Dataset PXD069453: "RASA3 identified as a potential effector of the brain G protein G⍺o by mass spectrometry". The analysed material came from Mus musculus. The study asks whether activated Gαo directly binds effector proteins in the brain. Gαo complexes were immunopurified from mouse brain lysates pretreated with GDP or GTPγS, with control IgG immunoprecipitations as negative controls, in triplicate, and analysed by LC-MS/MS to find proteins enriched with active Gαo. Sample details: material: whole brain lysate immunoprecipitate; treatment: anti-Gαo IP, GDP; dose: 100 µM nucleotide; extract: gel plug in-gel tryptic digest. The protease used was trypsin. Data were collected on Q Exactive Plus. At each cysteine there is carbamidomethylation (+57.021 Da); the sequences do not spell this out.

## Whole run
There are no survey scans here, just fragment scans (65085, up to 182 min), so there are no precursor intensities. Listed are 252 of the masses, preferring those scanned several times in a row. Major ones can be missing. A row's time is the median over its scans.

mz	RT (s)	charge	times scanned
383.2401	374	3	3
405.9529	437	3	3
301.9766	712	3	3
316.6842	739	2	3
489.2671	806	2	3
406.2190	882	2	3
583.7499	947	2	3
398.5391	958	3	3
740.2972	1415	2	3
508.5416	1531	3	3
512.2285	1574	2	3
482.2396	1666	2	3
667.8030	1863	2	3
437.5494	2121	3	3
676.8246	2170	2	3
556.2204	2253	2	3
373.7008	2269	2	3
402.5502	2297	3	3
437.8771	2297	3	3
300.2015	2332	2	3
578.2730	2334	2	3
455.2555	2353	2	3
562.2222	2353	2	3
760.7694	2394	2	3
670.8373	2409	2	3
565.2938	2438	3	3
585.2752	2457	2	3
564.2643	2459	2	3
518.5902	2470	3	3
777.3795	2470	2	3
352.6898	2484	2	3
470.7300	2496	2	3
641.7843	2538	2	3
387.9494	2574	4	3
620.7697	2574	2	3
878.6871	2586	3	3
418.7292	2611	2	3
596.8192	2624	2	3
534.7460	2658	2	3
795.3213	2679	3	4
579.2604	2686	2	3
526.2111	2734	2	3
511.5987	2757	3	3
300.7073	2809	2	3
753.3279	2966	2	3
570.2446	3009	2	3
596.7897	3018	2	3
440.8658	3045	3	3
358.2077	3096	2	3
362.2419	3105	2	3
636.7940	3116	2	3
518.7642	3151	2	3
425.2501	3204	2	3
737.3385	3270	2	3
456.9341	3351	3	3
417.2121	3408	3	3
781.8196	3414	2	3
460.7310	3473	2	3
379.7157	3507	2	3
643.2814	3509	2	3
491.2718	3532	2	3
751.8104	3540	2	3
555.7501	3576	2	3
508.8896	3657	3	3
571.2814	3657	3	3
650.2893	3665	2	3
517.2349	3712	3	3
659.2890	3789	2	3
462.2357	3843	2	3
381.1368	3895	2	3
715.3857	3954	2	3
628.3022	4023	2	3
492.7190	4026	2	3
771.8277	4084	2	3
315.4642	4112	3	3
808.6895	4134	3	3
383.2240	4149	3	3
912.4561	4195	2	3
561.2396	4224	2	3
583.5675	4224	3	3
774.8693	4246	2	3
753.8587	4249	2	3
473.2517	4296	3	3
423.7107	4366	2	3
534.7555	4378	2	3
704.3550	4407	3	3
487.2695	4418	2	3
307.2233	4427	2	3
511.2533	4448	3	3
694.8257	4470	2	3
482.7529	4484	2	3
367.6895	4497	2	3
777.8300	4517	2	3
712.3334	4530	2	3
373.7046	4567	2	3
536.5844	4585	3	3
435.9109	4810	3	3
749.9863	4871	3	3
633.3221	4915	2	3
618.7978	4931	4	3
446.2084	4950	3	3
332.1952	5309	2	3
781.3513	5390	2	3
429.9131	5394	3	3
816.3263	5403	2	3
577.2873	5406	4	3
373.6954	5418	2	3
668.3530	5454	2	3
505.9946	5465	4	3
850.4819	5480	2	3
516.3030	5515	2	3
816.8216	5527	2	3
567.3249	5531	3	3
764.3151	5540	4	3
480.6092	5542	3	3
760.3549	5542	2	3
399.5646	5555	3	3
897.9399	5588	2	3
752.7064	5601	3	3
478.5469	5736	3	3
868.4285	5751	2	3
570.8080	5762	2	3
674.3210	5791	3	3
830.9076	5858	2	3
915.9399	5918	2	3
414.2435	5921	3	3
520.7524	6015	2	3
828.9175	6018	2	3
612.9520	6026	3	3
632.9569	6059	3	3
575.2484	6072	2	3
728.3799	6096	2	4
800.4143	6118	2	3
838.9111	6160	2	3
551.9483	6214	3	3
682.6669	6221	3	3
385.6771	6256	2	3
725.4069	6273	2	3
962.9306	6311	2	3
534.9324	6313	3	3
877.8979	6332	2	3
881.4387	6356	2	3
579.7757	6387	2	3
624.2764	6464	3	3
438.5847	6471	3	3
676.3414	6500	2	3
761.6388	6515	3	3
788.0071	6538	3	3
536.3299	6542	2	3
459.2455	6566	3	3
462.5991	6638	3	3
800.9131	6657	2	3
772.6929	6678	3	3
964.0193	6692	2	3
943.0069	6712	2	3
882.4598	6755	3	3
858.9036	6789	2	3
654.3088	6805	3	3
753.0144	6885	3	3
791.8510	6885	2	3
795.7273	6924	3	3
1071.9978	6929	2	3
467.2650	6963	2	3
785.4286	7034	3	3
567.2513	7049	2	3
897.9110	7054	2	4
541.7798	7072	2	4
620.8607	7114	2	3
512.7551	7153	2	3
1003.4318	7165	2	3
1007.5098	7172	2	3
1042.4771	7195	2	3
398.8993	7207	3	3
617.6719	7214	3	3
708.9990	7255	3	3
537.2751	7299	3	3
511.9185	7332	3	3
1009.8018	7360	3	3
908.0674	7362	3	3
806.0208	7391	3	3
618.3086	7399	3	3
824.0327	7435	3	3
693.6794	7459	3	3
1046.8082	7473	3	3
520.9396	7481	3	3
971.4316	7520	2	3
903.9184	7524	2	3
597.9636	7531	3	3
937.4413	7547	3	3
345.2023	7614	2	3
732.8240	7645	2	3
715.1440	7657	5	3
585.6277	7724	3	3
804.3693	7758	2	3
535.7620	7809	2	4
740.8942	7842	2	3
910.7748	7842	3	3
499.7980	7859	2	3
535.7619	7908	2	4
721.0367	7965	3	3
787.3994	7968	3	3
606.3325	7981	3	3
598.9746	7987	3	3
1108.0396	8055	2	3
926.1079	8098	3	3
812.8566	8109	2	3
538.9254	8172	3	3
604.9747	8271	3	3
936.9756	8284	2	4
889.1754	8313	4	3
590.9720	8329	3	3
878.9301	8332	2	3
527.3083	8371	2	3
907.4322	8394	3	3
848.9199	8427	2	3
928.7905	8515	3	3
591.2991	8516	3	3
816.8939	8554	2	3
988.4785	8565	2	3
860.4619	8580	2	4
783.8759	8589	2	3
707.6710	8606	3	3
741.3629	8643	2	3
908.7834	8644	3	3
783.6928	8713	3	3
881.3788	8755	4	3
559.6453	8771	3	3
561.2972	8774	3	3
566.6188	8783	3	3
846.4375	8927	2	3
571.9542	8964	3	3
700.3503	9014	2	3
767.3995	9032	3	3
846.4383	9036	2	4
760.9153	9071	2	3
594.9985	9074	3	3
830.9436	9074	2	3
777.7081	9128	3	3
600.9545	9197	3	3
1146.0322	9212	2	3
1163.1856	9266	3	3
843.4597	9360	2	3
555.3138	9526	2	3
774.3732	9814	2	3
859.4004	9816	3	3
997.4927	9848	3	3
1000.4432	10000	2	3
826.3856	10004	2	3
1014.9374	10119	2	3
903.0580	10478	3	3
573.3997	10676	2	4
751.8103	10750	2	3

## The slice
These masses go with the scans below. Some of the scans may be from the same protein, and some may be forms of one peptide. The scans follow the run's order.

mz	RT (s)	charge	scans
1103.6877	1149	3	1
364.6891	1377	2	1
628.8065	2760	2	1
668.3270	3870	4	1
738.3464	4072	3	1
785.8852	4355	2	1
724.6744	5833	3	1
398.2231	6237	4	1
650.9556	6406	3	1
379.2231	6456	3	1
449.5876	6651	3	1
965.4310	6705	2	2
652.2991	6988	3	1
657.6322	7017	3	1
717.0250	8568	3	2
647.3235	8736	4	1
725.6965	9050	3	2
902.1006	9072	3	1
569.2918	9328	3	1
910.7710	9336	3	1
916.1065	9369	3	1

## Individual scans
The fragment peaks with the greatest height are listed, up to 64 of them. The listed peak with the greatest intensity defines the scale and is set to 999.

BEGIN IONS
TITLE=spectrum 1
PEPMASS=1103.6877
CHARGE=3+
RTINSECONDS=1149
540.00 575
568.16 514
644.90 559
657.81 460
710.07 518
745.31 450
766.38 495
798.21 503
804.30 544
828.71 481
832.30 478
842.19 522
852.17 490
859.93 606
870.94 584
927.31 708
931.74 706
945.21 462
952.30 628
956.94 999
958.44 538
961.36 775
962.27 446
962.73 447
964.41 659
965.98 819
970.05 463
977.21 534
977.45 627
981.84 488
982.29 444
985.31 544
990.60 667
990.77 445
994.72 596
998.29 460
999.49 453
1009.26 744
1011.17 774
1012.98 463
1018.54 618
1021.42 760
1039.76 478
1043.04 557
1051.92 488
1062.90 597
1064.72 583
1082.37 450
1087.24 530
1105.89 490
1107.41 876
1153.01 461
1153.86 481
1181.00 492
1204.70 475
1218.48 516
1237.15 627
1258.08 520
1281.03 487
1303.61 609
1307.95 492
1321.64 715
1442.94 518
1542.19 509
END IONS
Best candidate: none found

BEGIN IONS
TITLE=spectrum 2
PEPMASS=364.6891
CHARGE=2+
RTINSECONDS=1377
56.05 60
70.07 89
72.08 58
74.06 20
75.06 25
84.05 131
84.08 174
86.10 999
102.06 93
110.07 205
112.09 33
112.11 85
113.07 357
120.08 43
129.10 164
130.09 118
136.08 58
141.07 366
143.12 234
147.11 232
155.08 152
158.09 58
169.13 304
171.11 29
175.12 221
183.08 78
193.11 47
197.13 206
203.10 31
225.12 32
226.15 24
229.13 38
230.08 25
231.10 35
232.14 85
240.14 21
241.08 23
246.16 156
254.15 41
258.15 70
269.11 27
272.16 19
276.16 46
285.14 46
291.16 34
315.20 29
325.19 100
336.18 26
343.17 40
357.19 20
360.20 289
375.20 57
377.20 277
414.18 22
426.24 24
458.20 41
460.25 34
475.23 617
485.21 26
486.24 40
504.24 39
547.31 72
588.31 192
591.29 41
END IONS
Best candidate: [Delta:H(2)C(2)]-GGLDNAR, 85%
Assignments:
| m/z | ion |
|---|---|
| 86.10 | imm(L/I) |
| 475.23 | y(4)+ |
| 141.07 | b(2)+ |
| 113.07 | a(2)+ |
| 360.20 | y(3)+ |
| 143.12 | int GL-CO |
| 175.12 | y(1)+ |
| 588.31 | y(5)+ |
| 246.16 | y(2)+ |
| 84.05 | b(1)+ |
| 56.05 | a(1)+ |
| 158.09 | y(1)-NH3+ |
| 254.15 | b(3)+ |
| 458.20 | y(4)-NH3+ |
| 343.17 | y(3)-NH3+ |
| 229.13 | y(2)-NH3+ |
| 112.09 | imm(R-NH3) |
| 171.11 | int GL |
| 230.08 | int DN |
| 226.15 | a(3)+ |

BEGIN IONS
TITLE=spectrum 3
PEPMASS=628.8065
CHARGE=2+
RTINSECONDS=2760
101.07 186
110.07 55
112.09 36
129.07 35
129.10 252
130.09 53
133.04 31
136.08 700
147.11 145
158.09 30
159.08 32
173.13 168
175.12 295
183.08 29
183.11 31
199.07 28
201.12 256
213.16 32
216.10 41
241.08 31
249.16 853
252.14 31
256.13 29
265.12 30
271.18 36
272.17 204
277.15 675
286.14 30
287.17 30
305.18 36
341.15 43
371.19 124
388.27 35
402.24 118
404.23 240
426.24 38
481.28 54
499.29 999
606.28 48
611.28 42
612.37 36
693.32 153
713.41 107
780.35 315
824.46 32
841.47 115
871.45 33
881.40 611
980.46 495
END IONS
Best candidate: YLVTSSSDGTAR, 99%
Assignments:
| m/z | ion |
|---|---|
| 249.16 | a(2)+ |
| 136.08 | imm(Y) |
| 277.15 | b(2)+ |
| 881.40 | y(9)+ |
| 980.46 | y(10)+ |
| 780.35 | y(8)+ |
| 175.12 | y(1)+ |
| 201.12 | int VT |
| 404.23 | y(4)+ |
| 173.13 | int VT-CO |
| 693.32 | y(7)+ |
| 606.28 | y(6)+ |
| 112.09 | imm(R-NH3) |
| 213.16 | int LV |
| 159.08 | int GT |
| 183.11 | int VT-H2O |
| 158.09 | y(1)-NH3+ |

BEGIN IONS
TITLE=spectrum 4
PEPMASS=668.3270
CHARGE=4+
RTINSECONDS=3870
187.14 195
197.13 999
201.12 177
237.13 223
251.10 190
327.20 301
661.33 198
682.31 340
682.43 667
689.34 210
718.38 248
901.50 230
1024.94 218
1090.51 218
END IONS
Best candidate: VPVPTKPESSPSDVCDSAVEGEQKK, 60%
Assignments:
| m/z | ion |
|---|---|
| 197.13 | b(2)+ |
| 327.20 | int PTK |
| 718.38 | y(6)+ |
| 1024.94 | y(19)++ |
| 661.33 | b(13)++ |

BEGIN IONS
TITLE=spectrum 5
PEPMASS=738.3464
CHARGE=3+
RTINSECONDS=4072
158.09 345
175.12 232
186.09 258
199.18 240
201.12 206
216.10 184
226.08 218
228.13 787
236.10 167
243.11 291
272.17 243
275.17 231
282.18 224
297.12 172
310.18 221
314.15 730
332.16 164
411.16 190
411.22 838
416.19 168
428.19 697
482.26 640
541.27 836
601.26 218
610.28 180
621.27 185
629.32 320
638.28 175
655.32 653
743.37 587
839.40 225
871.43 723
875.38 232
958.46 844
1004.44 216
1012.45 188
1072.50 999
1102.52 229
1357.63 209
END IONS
Best candidate: NAQNINPSSSQNSQNFATYK, 99%
Assignments:
| m/z | ion |
|---|---|
| 1072.50 | y(9)+ |
| 958.46 | y(8)+ |
| 411.22 | y(3)+ |
| 541.27 | b(5)+ |
| 228.13 | int NI |
| 314.15 | b(3)+ |
| 871.43 | y(7)+ |
| 428.19 | b(4)+ |
| 655.32 | b(6)+ |
| 482.26 | y(4)+ |
| 743.37 | y(6)+ |
| 158.09 | a(2)+ |
| 629.32 | y(5)+ |
| 243.11 | int QN |
| 186.09 | b(2)+ |
| 839.40 | b(8)+ |
| 310.18 | y(2)+ |
| 411.16 | b(4)-NH3+ |
| 216.10 | int SQ |
| 638.28 | b(6)-NH3+ |
| 297.12 | b(3)-NH3+ |

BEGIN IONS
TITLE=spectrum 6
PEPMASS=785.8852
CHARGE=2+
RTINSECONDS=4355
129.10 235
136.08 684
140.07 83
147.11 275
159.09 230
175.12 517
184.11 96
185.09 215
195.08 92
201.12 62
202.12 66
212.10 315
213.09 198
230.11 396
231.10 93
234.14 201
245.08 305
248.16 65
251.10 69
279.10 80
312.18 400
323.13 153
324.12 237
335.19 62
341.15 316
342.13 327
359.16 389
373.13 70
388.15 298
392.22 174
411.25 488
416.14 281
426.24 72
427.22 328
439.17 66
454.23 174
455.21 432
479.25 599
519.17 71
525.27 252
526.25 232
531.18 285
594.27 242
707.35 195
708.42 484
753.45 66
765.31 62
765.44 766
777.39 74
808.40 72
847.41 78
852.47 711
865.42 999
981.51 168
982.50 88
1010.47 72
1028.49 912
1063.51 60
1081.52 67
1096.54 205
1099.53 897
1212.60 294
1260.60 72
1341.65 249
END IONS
Best candidate: QTEIAYGTLDSGSTK, 99%
Assignments:
| m/z | ion |
|---|---|
| 865.42 | y(9)+ |
| 1028.49 | y(10)+ |
| 1099.53 | y(11)+ |
| 136.08 | imm(Y) |
| 479.25 | y(5)+ |
| 455.21 | b(4)-NH3+ |
| 230.11 | b(2)+ |
| 359.16 | b(3)+ |
| 342.13 | b(3)-NH3+ |
| 341.15 | b(3)-H2O+ |
| 212.10 | b(2)-H2O+ |
| 1212.60 | y(12)+ |
| 147.11 | y(1)+ |
| 525.27 | b(5)-H2O+ |
| 1341.65 | y(13)+ |
| 594.27 | y(6)+ |
| 129.10 | y(1)-H2O+ |
| 526.25 | b(5)-NH3+ |
| 213.09 | b(2)-NH3+ |
| 707.35 | y(7)+ |
| 454.23 | b(4)-H2O+ |
| 392.22 | y(4)+ |
| 231.10 | int TE |
| 847.41 | y(9)-H2O+ |
| 808.40 | y(8)+ |
| 1010.47 | y(10)-H2O+ |
| 1081.52 | y(11)-H2O+ |
| 202.12 | a(2)+ |
| 248.16 | y(2)+ |
| 335.19 | y(3)+ |

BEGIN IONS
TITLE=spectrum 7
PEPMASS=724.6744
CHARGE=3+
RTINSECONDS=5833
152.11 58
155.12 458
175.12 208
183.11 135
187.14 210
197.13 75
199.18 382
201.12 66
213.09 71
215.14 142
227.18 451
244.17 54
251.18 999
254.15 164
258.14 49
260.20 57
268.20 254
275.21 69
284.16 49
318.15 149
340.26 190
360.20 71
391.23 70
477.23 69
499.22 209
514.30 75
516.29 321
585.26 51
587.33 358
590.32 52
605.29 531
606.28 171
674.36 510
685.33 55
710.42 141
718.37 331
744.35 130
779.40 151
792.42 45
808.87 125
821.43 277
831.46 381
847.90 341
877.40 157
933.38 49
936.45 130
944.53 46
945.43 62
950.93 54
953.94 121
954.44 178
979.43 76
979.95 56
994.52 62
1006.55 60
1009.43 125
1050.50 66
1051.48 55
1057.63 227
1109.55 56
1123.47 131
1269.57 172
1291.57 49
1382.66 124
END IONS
Best candidate: unknown

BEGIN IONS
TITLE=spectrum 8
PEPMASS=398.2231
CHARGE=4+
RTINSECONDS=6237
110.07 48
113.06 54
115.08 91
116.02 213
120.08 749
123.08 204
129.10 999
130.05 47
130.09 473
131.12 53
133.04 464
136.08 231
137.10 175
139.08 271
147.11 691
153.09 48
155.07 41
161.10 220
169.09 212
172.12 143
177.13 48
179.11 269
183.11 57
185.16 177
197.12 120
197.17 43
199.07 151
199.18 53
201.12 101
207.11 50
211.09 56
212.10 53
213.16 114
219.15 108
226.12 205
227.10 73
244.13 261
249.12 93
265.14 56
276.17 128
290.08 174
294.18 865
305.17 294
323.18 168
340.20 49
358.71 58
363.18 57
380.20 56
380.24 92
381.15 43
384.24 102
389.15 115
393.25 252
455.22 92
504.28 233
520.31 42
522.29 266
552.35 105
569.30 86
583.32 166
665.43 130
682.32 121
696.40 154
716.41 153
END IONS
Best candidate: KDPNKLVLCEVFK, 99%
Assignments:
| m/z | ion |
|---|---|
| 129.10 | y(1)-H2O+ |
| 294.18 | y(2)+ |
| 120.08 | imm(F) |
| 147.11 | y(1)+ |
| 130.09 | y(1)-NH3+ |
| 133.04 | imm(C(cam)) |
| 522.29 | y(4)+ |
| 244.13 | b(2)+ |
| 393.25 | y(3)+ |
| 504.28 | y(8)++ |
| 226.12 | b(2)-H2O+ |
| 185.16 | int LV-CO |
| 290.08 | int CE |
| 583.32 | b(5)+ |
| 696.40 | b(6)+ |
| 665.43 | int PNKLVL |
| 276.17 | y(2)-H2O+ |
| 682.32 | y(5)+ |
| 389.15 | int CEV |
| 213.16 | int LV |
| 552.35 | int PNKLV |
| 455.22 | b(4)+ |
| 227.10 | b(2)-NH3+ |
| 212.10 | int PN |
| 340.20 | int PNK |

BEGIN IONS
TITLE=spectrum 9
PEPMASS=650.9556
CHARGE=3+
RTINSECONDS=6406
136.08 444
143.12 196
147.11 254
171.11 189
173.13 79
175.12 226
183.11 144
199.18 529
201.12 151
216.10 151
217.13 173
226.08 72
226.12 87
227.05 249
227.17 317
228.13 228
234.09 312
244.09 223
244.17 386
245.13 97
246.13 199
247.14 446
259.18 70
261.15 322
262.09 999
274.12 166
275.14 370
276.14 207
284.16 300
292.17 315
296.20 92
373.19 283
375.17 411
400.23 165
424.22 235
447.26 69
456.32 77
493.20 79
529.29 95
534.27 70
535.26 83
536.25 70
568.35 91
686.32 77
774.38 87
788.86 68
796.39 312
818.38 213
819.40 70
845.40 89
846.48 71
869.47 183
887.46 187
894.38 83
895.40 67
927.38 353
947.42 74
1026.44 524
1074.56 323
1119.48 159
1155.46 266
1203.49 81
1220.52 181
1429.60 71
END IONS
Best candidate: TCLLNETGDEPFQYKN, carrying a sodium ion in place of a proton (+21.982 Da) at an undetermined site, 90%
Assignments:
| m/z | ion |
|---|---|
| 262.09 | b(2)+ |
| 136.08 | imm(Y) |
| 375.17 | b(3)+ |
| 261.15 | y(2)+ |
| 796.39 | y(6)+ |
| 234.09 | a(2)+ |
| 373.19 | int PFQ |
| 1155.46 | b(10)+ |
| 424.22 | y(3)+ |
| 1220.52 | y(10)+ |
| 1119.48 | y(9)+ |
| 845.40 | y(14)++ |
| 535.26 | y(4)-NH3+ |
| 1203.49 | y(10)-NH3+ |
| 947.42 | y(7)+ |
| 534.27 | y(4)-H2O+ |
| 536.25 | int PFQY |
| 788.86 | y(13)++ |

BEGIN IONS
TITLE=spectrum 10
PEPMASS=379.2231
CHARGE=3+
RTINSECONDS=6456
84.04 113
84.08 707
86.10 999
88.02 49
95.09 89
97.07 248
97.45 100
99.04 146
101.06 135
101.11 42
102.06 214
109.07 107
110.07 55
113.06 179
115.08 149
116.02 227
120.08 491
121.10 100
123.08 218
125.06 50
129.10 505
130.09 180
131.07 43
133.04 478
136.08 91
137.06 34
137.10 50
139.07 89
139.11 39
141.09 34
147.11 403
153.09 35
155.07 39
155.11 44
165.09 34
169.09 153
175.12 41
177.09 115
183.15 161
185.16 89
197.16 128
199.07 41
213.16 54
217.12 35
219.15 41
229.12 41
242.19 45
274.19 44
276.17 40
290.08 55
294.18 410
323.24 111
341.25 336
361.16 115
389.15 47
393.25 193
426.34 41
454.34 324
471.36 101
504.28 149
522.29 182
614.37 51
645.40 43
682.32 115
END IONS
Compared with scan 8, the neutral mass is about 454.22 Da lighter. Recurring here: scan 8's y(1)+, y(2)+, y(3)+, y(4)+, y(5)+ and y(8)++. Shifted by that mass: that scan's b(6)+ to 242.19 (b(2)+ here).
Best candidate: KLVLCEVFK, 99%
Assignments:
| m/z | ion |
|---|---|
| 86.10 | imm(L/I) |
| 84.08 | imm(K-NH3) |
| 129.10 | y(1)-H2O+ |
| 120.08 | imm(F) |
| 133.04 | imm(C(cam)) |
| 294.18 | y(2)+ |
| 147.11 | y(1)+ |
| 341.25 | b(3)+ |
| 454.34 | b(4)+ |
| 102.06 | imm(E) |
| 393.25 | y(3)+ |
| 522.29 | y(4)+ |
| 130.09 | y(1)-NH3+ |
| 504.28 | y(8)++ |
| 682.32 | y(5)+ |
| 84.04 | imm(E-H2O) |
| 323.24 | b(3)-H2O+ |
| 185.16 | int LV-CO |
| 290.08 | int CE |
| 213.16 | int LV |
| 614.37 | b(5)+ |
| 389.15 | int CEV |
| 242.19 | b(2)+ |
| 101.11 | a(1)+ |
| 229.12 | int EV |
| 426.34 | a(4)+ |
| 276.17 | y(2)-H2O+ |

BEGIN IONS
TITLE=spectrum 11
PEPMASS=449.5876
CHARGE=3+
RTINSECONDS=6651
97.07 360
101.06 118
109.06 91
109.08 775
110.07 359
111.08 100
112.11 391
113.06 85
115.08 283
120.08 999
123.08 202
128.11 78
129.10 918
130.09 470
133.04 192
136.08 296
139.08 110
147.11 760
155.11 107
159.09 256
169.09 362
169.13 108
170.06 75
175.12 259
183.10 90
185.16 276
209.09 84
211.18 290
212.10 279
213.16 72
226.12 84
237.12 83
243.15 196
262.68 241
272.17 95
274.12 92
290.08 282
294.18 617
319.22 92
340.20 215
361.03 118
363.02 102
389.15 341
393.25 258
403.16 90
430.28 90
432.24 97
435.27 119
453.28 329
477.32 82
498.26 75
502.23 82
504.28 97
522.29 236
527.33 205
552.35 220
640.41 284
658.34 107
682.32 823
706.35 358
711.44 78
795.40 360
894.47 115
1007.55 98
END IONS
Compared with scan 10, the neutral mass is about 211.09 Da heavier. Shared peaks include scan 10's y(1)+, y(2)+, y(3)+, y(4)+, y(5)+ and y(8)++. Shifted by that mass: that scan's b(2)+ to 453.28 (b(4)+ here), b(3)+ to 552.35 (b(5)+ here).
Best candidate: PNKLVLCEVFK, 99%
Assignments:
| m/z | ion |
|---|---|
| 120.08 | imm(F) |
| 129.10 | y(1)-H2O+ |
| 682.32 | y(5)+ |
| 147.11 | y(1)+ |
| 294.18 | y(2)+ |
| 130.09 | y(1)-NH3+ |
| 795.40 | y(6)+ |
| 389.15 | int CEV |
| 453.28 | b(4)+ |
| 212.10 | b(2)+ |
| 393.25 | y(3)+ |
| 522.29 | y(4)+ |
| 552.35 | b(5)+ |
| 340.20 | b(3)+ |
| 133.04 | imm(C(cam)) |
| 435.27 | b(4)-H2O+ |
| 894.47 | y(7)+ |
| 1007.55 | y(8)+ |
| 504.28 | y(8)++ |
| 403.16 | int LCE |
| 502.23 | int VLCE |

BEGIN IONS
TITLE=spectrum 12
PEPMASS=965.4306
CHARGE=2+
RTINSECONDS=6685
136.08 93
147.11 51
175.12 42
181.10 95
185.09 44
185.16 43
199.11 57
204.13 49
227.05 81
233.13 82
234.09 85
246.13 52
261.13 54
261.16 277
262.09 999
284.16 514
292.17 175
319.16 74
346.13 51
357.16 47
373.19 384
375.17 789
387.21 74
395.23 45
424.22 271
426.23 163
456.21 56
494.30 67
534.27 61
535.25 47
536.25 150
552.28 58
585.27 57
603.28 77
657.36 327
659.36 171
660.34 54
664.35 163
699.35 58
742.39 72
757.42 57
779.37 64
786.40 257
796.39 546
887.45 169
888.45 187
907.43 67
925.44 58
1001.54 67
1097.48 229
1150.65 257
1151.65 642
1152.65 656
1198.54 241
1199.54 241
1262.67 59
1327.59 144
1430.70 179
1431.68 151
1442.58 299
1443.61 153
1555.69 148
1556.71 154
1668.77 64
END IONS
Compared with scan 9, the neutral mass is about 21.00 Da lighter. Recurring here: that scan's b(2)+, b(3)+, y(2)+, y(3)+ and y(6)+.
Best candidate: TCLLN[Deamidated]ETGDEPFQYKN, 99%
Assignments:
| m/z | ion |
|---|---|
| 262.09 | b(2)+ |
| 375.17 | b(3)+ |
| 796.39 | y(6)+ |
| 373.19 | int PFQ |
| 1442.58 | y(12)+ |
| 261.16 | y(2)+ |
| 424.22 | y(3)+ |
| 1199.54 | y(10)+ M+1 |
| 1198.54 | y(10)+ |
| 1097.48 | y(9)+ |
| 292.17 | int YK |
| 664.35 | int PFQYK |
| 536.25 | int PFQY |
| 1555.69 | y(13)+ |
| 1327.59 | y(11)+ |
| 136.08 | imm(Y) |
| 234.09 | a(2)+ |
| 603.28 | b(5)+ |
| 387.21 | int CLL |
| 907.43 | y(7)-H2O+ |
| 779.37 | y(6)-NH3+ |
| 1668.77 | y(14)+ |
| 534.27 | y(4)-H2O+ |
| 925.44 | y(7)+ |
| 552.28 | y(4)+ |
| 699.35 | y(5)+ |
| 585.27 | b(5)-H2O+ |
| 346.13 | int N[Deamidated]ET |
| 535.25 | y(4)-NH3+ |
| 357.16 | b(3)-H2O+ |

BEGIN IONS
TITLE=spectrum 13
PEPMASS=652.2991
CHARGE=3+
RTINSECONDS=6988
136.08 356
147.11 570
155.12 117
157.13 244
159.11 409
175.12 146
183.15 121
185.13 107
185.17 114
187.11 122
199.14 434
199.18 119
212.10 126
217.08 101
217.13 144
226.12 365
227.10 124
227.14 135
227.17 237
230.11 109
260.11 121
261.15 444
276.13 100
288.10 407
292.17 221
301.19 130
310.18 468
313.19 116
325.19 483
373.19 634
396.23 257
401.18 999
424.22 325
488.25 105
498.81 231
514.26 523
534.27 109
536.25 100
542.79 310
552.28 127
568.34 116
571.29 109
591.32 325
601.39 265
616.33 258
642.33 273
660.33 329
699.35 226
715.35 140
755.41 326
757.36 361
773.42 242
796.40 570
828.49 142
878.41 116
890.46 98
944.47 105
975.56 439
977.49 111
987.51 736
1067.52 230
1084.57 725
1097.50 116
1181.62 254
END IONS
Against scan 9, the neutral mass is about 4.03 Da heavier. The peaks in common include scan 9's y(2)+, y(3)+ and y(6)+.
Best candidate: [Delta:H(2)C(2)]-TCLLNETGDEPFQYKN, 90%
Assignments:
| m/z | ion |
|---|---|
| 401.18 | b(3)+ |
| 373.19 | a(3)+ |
| 796.40 | y(6)+ |
| 514.26 | b(4)+ |
| 261.15 | y(2)+ |
| 288.10 | b(2)+ |
| 757.36 | b(6)+ |
| 136.08 | imm(Y) |
| 424.22 | y(3)+ |
| 699.35 | y(5)+ |
| 552.28 | y(4)+ |
| 260.11 | a(2)+ |
| 1097.50 | y(9)+ |
| 534.27 | y(4)-H2O+ |
| 536.25 | int PFQY |

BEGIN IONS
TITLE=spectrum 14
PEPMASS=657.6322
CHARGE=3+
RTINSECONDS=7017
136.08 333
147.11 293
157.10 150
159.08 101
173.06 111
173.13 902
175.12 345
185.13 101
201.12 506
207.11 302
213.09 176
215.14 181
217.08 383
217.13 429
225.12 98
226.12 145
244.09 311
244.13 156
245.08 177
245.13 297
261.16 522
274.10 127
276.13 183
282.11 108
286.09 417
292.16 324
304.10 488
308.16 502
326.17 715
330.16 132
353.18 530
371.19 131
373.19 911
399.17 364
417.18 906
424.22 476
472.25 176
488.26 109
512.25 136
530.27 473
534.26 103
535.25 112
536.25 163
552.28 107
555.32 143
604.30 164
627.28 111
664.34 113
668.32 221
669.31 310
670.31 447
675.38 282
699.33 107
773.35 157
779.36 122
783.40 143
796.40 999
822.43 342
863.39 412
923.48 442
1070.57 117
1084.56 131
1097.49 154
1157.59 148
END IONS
Against scan 13, this peptide measures about 16.00 Da heavier. Shared peaks include scan 13's y(2)+, y(3)+, y(4)+, y(6)+ and y(9)+. Moved by the same mass: that scan's b(2)+ to 304.10, b(3)+ to 417.18, b(4)+ to 530.27, b(6)+ to 773.35.
Best candidate: [Acetyl]-TCLLNETGDEPFQYKN, 85%
Assignments:
| m/z | ion |
|---|---|
| 796.40 | y(6)+ |
| 373.19 | int PFQ |
| 417.18 | b(3)+ |
| 261.16 | y(2)+ |
| 304.10 | b(2)+ |
| 424.22 | y(3)+ |
| 530.27 | b(4)+ |
| 286.09 | b(2)-H2O+ |
| 399.17 | b(3)-H2O+ |
| 136.08 | imm(Y) |
| 536.25 | int PFQY |
| 773.35 | b(6)+ |
| 244.13 | y(2)-NH3+ |
| 1097.49 | y(9)+ |
| 512.25 | b(4)-H2O+ |
| 274.10 | int TGD |
| 664.34 | int PFQYK |
| 535.25 | y(4)-NH3+ |
| 627.28 | b(5)-NH3+ |
| 552.28 | y(4)+ |

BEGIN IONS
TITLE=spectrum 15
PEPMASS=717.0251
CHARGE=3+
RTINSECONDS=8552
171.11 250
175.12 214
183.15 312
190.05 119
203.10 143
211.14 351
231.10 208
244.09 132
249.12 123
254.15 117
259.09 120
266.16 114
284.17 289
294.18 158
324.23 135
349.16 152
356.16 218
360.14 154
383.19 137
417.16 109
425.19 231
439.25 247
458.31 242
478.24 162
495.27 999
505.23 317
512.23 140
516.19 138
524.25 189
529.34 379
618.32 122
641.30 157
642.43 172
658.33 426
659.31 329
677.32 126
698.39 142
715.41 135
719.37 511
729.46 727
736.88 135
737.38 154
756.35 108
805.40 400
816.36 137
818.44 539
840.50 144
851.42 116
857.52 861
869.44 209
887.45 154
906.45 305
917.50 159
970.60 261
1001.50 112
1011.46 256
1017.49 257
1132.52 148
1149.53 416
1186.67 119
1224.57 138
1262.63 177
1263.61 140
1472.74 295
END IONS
Best candidate: LGTEEFPLIDQTFYPNHK, 99%
Assignments:
| m/z | ion |
|---|---|
| 495.27 | y(4)+ |
| 658.33 | y(5)+ |
| 1149.53 | y(9)+ |
| 805.40 | y(6)+ |
| 659.31 | b(6)-H2O+ |
| 906.45 | y(7)+ |
| 1472.74 | y(12)+ |
| 284.17 | y(2)+ |
| 1017.49 | y(8)-NH3+ |
| 171.11 | b(2)+ |
| 439.25 | int PLID |
| 869.44 | b(8)-H2O+ |
| 1262.63 | y(10)+ |
| 478.24 | y(4)-NH3+ |
| 641.30 | y(5)-NH3+ |
| 887.45 | b(8)+ |
| 737.38 | y(12)++ M+1 |
| 360.14 | int TEE |
| 349.16 | int PNH |
| 1132.52 | y(9)-NH3+ |
| 512.23 | b(5)-H2O+ |
| 383.19 | b(4)-H2O+ |
| 324.23 | int PLI |
| 736.88 | y(12)++ |
| 677.32 | b(6)+ |
| 254.15 | b(3)-H2O+ |
| 266.16 | y(2)-H2O+ |
| 417.16 | int GTEE |
| 756.35 | b(7)-H2O+ |

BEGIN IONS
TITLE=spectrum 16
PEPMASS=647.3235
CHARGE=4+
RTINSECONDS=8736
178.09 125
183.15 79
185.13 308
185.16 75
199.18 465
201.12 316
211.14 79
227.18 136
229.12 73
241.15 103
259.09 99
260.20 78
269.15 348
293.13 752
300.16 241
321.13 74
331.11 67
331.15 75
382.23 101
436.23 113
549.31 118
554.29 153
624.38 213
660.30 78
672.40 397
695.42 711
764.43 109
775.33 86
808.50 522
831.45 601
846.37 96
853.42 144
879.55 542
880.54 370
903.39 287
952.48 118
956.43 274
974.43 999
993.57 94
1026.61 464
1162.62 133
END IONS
Best candidate: LADIDKDGMLDDEEFALANHLIK, 90%
Assignments:
| m/z | ion |
|---|---|
| 695.42 | y(6)+ |
| 879.55 | y(8)+ |
| 808.50 | y(7)+ |
| 1026.61 | y(9)+ |
| 185.13 | b(2)+ |
| 300.16 | b(3)+ |
| 624.38 | y(5)+ |
| 436.23 | int LANH |
| 260.20 | y(2)+ |

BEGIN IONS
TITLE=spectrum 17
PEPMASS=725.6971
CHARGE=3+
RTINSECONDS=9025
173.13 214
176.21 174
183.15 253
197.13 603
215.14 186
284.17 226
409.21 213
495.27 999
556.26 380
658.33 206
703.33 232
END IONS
Best candidate: [Delta:H(2)C(2)]-LGTEEFPLIDQTFYPNHK, 40%
Assignments:
| m/z | ion |
|---|---|
| 495.27 | y(4)+ |
| 197.13 | b(2)+ |
| 556.26 | b(5)+ |
| 703.33 | b(6)+ |
| 284.17 | y(2)+ |
| 409.21 | b(4)-H2O+ |
| 658.33 | y(5)+ |

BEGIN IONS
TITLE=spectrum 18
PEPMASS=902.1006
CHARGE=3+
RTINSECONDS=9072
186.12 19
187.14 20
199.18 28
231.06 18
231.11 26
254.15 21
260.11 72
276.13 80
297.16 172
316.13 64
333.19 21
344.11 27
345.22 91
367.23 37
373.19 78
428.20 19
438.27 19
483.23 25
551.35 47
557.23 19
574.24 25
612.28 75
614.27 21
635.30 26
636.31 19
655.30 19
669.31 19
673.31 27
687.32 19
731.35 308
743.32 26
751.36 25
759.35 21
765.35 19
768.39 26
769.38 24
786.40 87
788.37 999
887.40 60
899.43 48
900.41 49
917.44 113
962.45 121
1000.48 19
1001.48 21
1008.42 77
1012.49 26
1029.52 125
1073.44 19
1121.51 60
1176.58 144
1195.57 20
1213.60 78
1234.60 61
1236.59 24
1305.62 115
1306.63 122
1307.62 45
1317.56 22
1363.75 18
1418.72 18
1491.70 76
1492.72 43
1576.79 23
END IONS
Best candidate: ITGTNAEVMPAQWEFQIGPCEGIR, 90%
Assignments:
| m/z | ion |
|---|---|
| 788.37 | y(7)+ |
| 731.35 | y(6)+ |
| 297.16 | int PAQ |
| 1176.58 | y(10)+ |
| 1029.52 | y(9)+ |
| 1306.63 | y(11)+ M+1 |
| 1305.62 | y(11)+ |
| 917.44 | b(9)+ |
| 345.22 | y(3)+ |
| 786.40 | b(8)+ |
| 276.13 | int FQ |
| 1213.60 | b(12)+ |
| 1491.70 | y(12)+ |
| 612.28 | int PAQWE |
| 316.13 | int WE |
| 900.41 | b(9)-NH3+ |
| 899.43 | b(9)-H2O+ |
| 231.11 | int VM |
| 1012.49 | y(9)-NH3+ |
| 768.39 | b(8)-H2O+ |
| 254.15 | b(3)-H2O+ |
| 759.35 | int PAQWEF |
| 1195.57 | b(12)-H2O+ |
| 187.14 | a(2)+ |
| 1000.48 | y(17)-H2O++ |
| 687.32 | b(7)+ |
| 428.20 | int MPAQ |
| 669.31 | b(7)-H2O+ |

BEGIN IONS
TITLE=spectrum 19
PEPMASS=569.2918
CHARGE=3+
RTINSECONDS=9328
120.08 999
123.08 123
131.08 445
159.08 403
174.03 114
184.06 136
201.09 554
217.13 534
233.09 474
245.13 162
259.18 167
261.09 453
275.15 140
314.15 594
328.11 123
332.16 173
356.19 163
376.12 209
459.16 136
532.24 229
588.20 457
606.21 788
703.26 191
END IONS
Best candidate: not identified

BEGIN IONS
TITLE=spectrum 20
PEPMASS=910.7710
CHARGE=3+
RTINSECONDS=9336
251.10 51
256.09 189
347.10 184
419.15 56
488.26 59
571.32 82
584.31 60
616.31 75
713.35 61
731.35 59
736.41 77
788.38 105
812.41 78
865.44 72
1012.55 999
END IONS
Best candidate: [Delta:H(2)C(2)]-ITGTNAEVMPAQWEFQIGPCEGIR, 35%
Assignments:
| m/z | ion |
|---|---|
| 788.38 | y(7)+ |
| 812.41 | b(8)+ |
| 713.35 | b(7)+ |
| 584.31 | b(6)+ |
| 731.35 | y(6)+ |

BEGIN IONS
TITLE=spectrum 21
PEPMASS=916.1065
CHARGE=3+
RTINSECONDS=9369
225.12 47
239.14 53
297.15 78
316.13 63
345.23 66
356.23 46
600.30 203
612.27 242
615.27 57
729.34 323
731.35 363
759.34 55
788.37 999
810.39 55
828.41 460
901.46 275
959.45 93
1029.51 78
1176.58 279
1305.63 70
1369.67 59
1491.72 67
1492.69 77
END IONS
Against scan 18, the neutral mass is about 42.02 Da heavier. The peaks in common include that scan's y(3)+, y(6)+, y(7)+, y(9)+, y(10)+, y(11)+ and y(12)+. Moved by the same mass: that scan's b(7)+ to 729.34, b(8)+ to 828.41, b(9)+ to 959.45.
Best candidate: [Acetyl]-ITGTNAEVMPAQWEFQIGPCEGIR, 90%
Assignments:
| m/z | ion |
|---|---|
| 788.37 | y(7)+ |
| 828.41 | b(8)+ |
| 731.35 | y(6)+ |
| 729.34 | b(7)+ |
| 1176.58 | y(10)+ |
| 901.46 | y(8)+ |
| 612.27 | int PAQWE |
| 600.30 | b(6)+ |
| 959.45 | b(9)+ |
| 297.15 | int PAQ |
| 1029.51 | y(9)+ |
| 1305.63 | y(11)+ |
| 1491.72 | y(12)+ |
| 345.23 | y(3)+ |
| 316.13 | int WE |
| 810.39 | y(13)++ |
| 239.14 | b(2)-H2O+ |

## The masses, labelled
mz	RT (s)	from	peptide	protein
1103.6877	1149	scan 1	not assigned	-
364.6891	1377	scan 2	[Delta:H(2)C(2)]-GGLDNAR	Glul
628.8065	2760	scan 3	YLVTSSSDGTAR	Ahi1
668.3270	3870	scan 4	VPVPTKPESSPSDVCDSAVEGEQKK (uncertain)	Ahi1, if the peptide is right
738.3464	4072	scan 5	NAQNINPSSSQNSQNFATYK	Gria2
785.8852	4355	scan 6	QTEIAYGTLDSGSTK	Gria2 (or a close relative)
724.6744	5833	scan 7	not assigned	-
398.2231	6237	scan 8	KDPNKLVLCEVFK	Glul
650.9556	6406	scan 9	TCLLNETGDEPFQYKN with a sodium ion in place of a proton (+21.982 Da); the site is not settled	Glul
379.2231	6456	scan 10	KLVLCEVFK	Glul
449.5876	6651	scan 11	PNKLVLCEVFK	Glul
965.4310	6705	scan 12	TCLLN[Deamidated]ETGDEPFQYKN	Glul
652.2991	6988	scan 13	[Delta:H(2)C(2)]-TCLLNETGDEPFQYKN	Glul
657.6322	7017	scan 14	[Acetyl]-TCLLNETGDEPFQYKN	Glul
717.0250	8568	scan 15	LGTEEFPLIDQTFYPNHK	Syn1
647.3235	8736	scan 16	LADIDKDGMLDDEEFALANHLIK	Ehd3
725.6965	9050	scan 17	[Delta:H(2)C(2)]-LGTEEFPLIDQTFYPNHK (only a guess)	Syn1, if the peptide is right
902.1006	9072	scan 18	ITGTNAEVMPAQWEFQIGPCEGIR	Glul
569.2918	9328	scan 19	not assigned	-
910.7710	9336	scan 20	[Delta:H(2)C(2)]-ITGTNAEVMPAQWEFQIGPCEGIR (only a guess)	Glul, if the peptide is right
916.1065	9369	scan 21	[Acetyl]-ITGTNAEVMPAQWEFQIGPCEGIR	Glul

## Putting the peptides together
- Scans 2, 8, 9, 10, 11, 12, 13, 14, 18 and 21: 6 peptides of Glutamine synthetase (Glul, P15105). These scans cover residues 91-103, 190-213, 292-298 and 358-373 of its 373 residues. Scan 20 may belong here too.
- Scans 5 and 6: 2 peptides of Glutamate receptor 2 (Gria2, P23819). These scans cover residues 663-677 and 851-870 of its 883 residues. 1 of the peptides could also come from a close relative.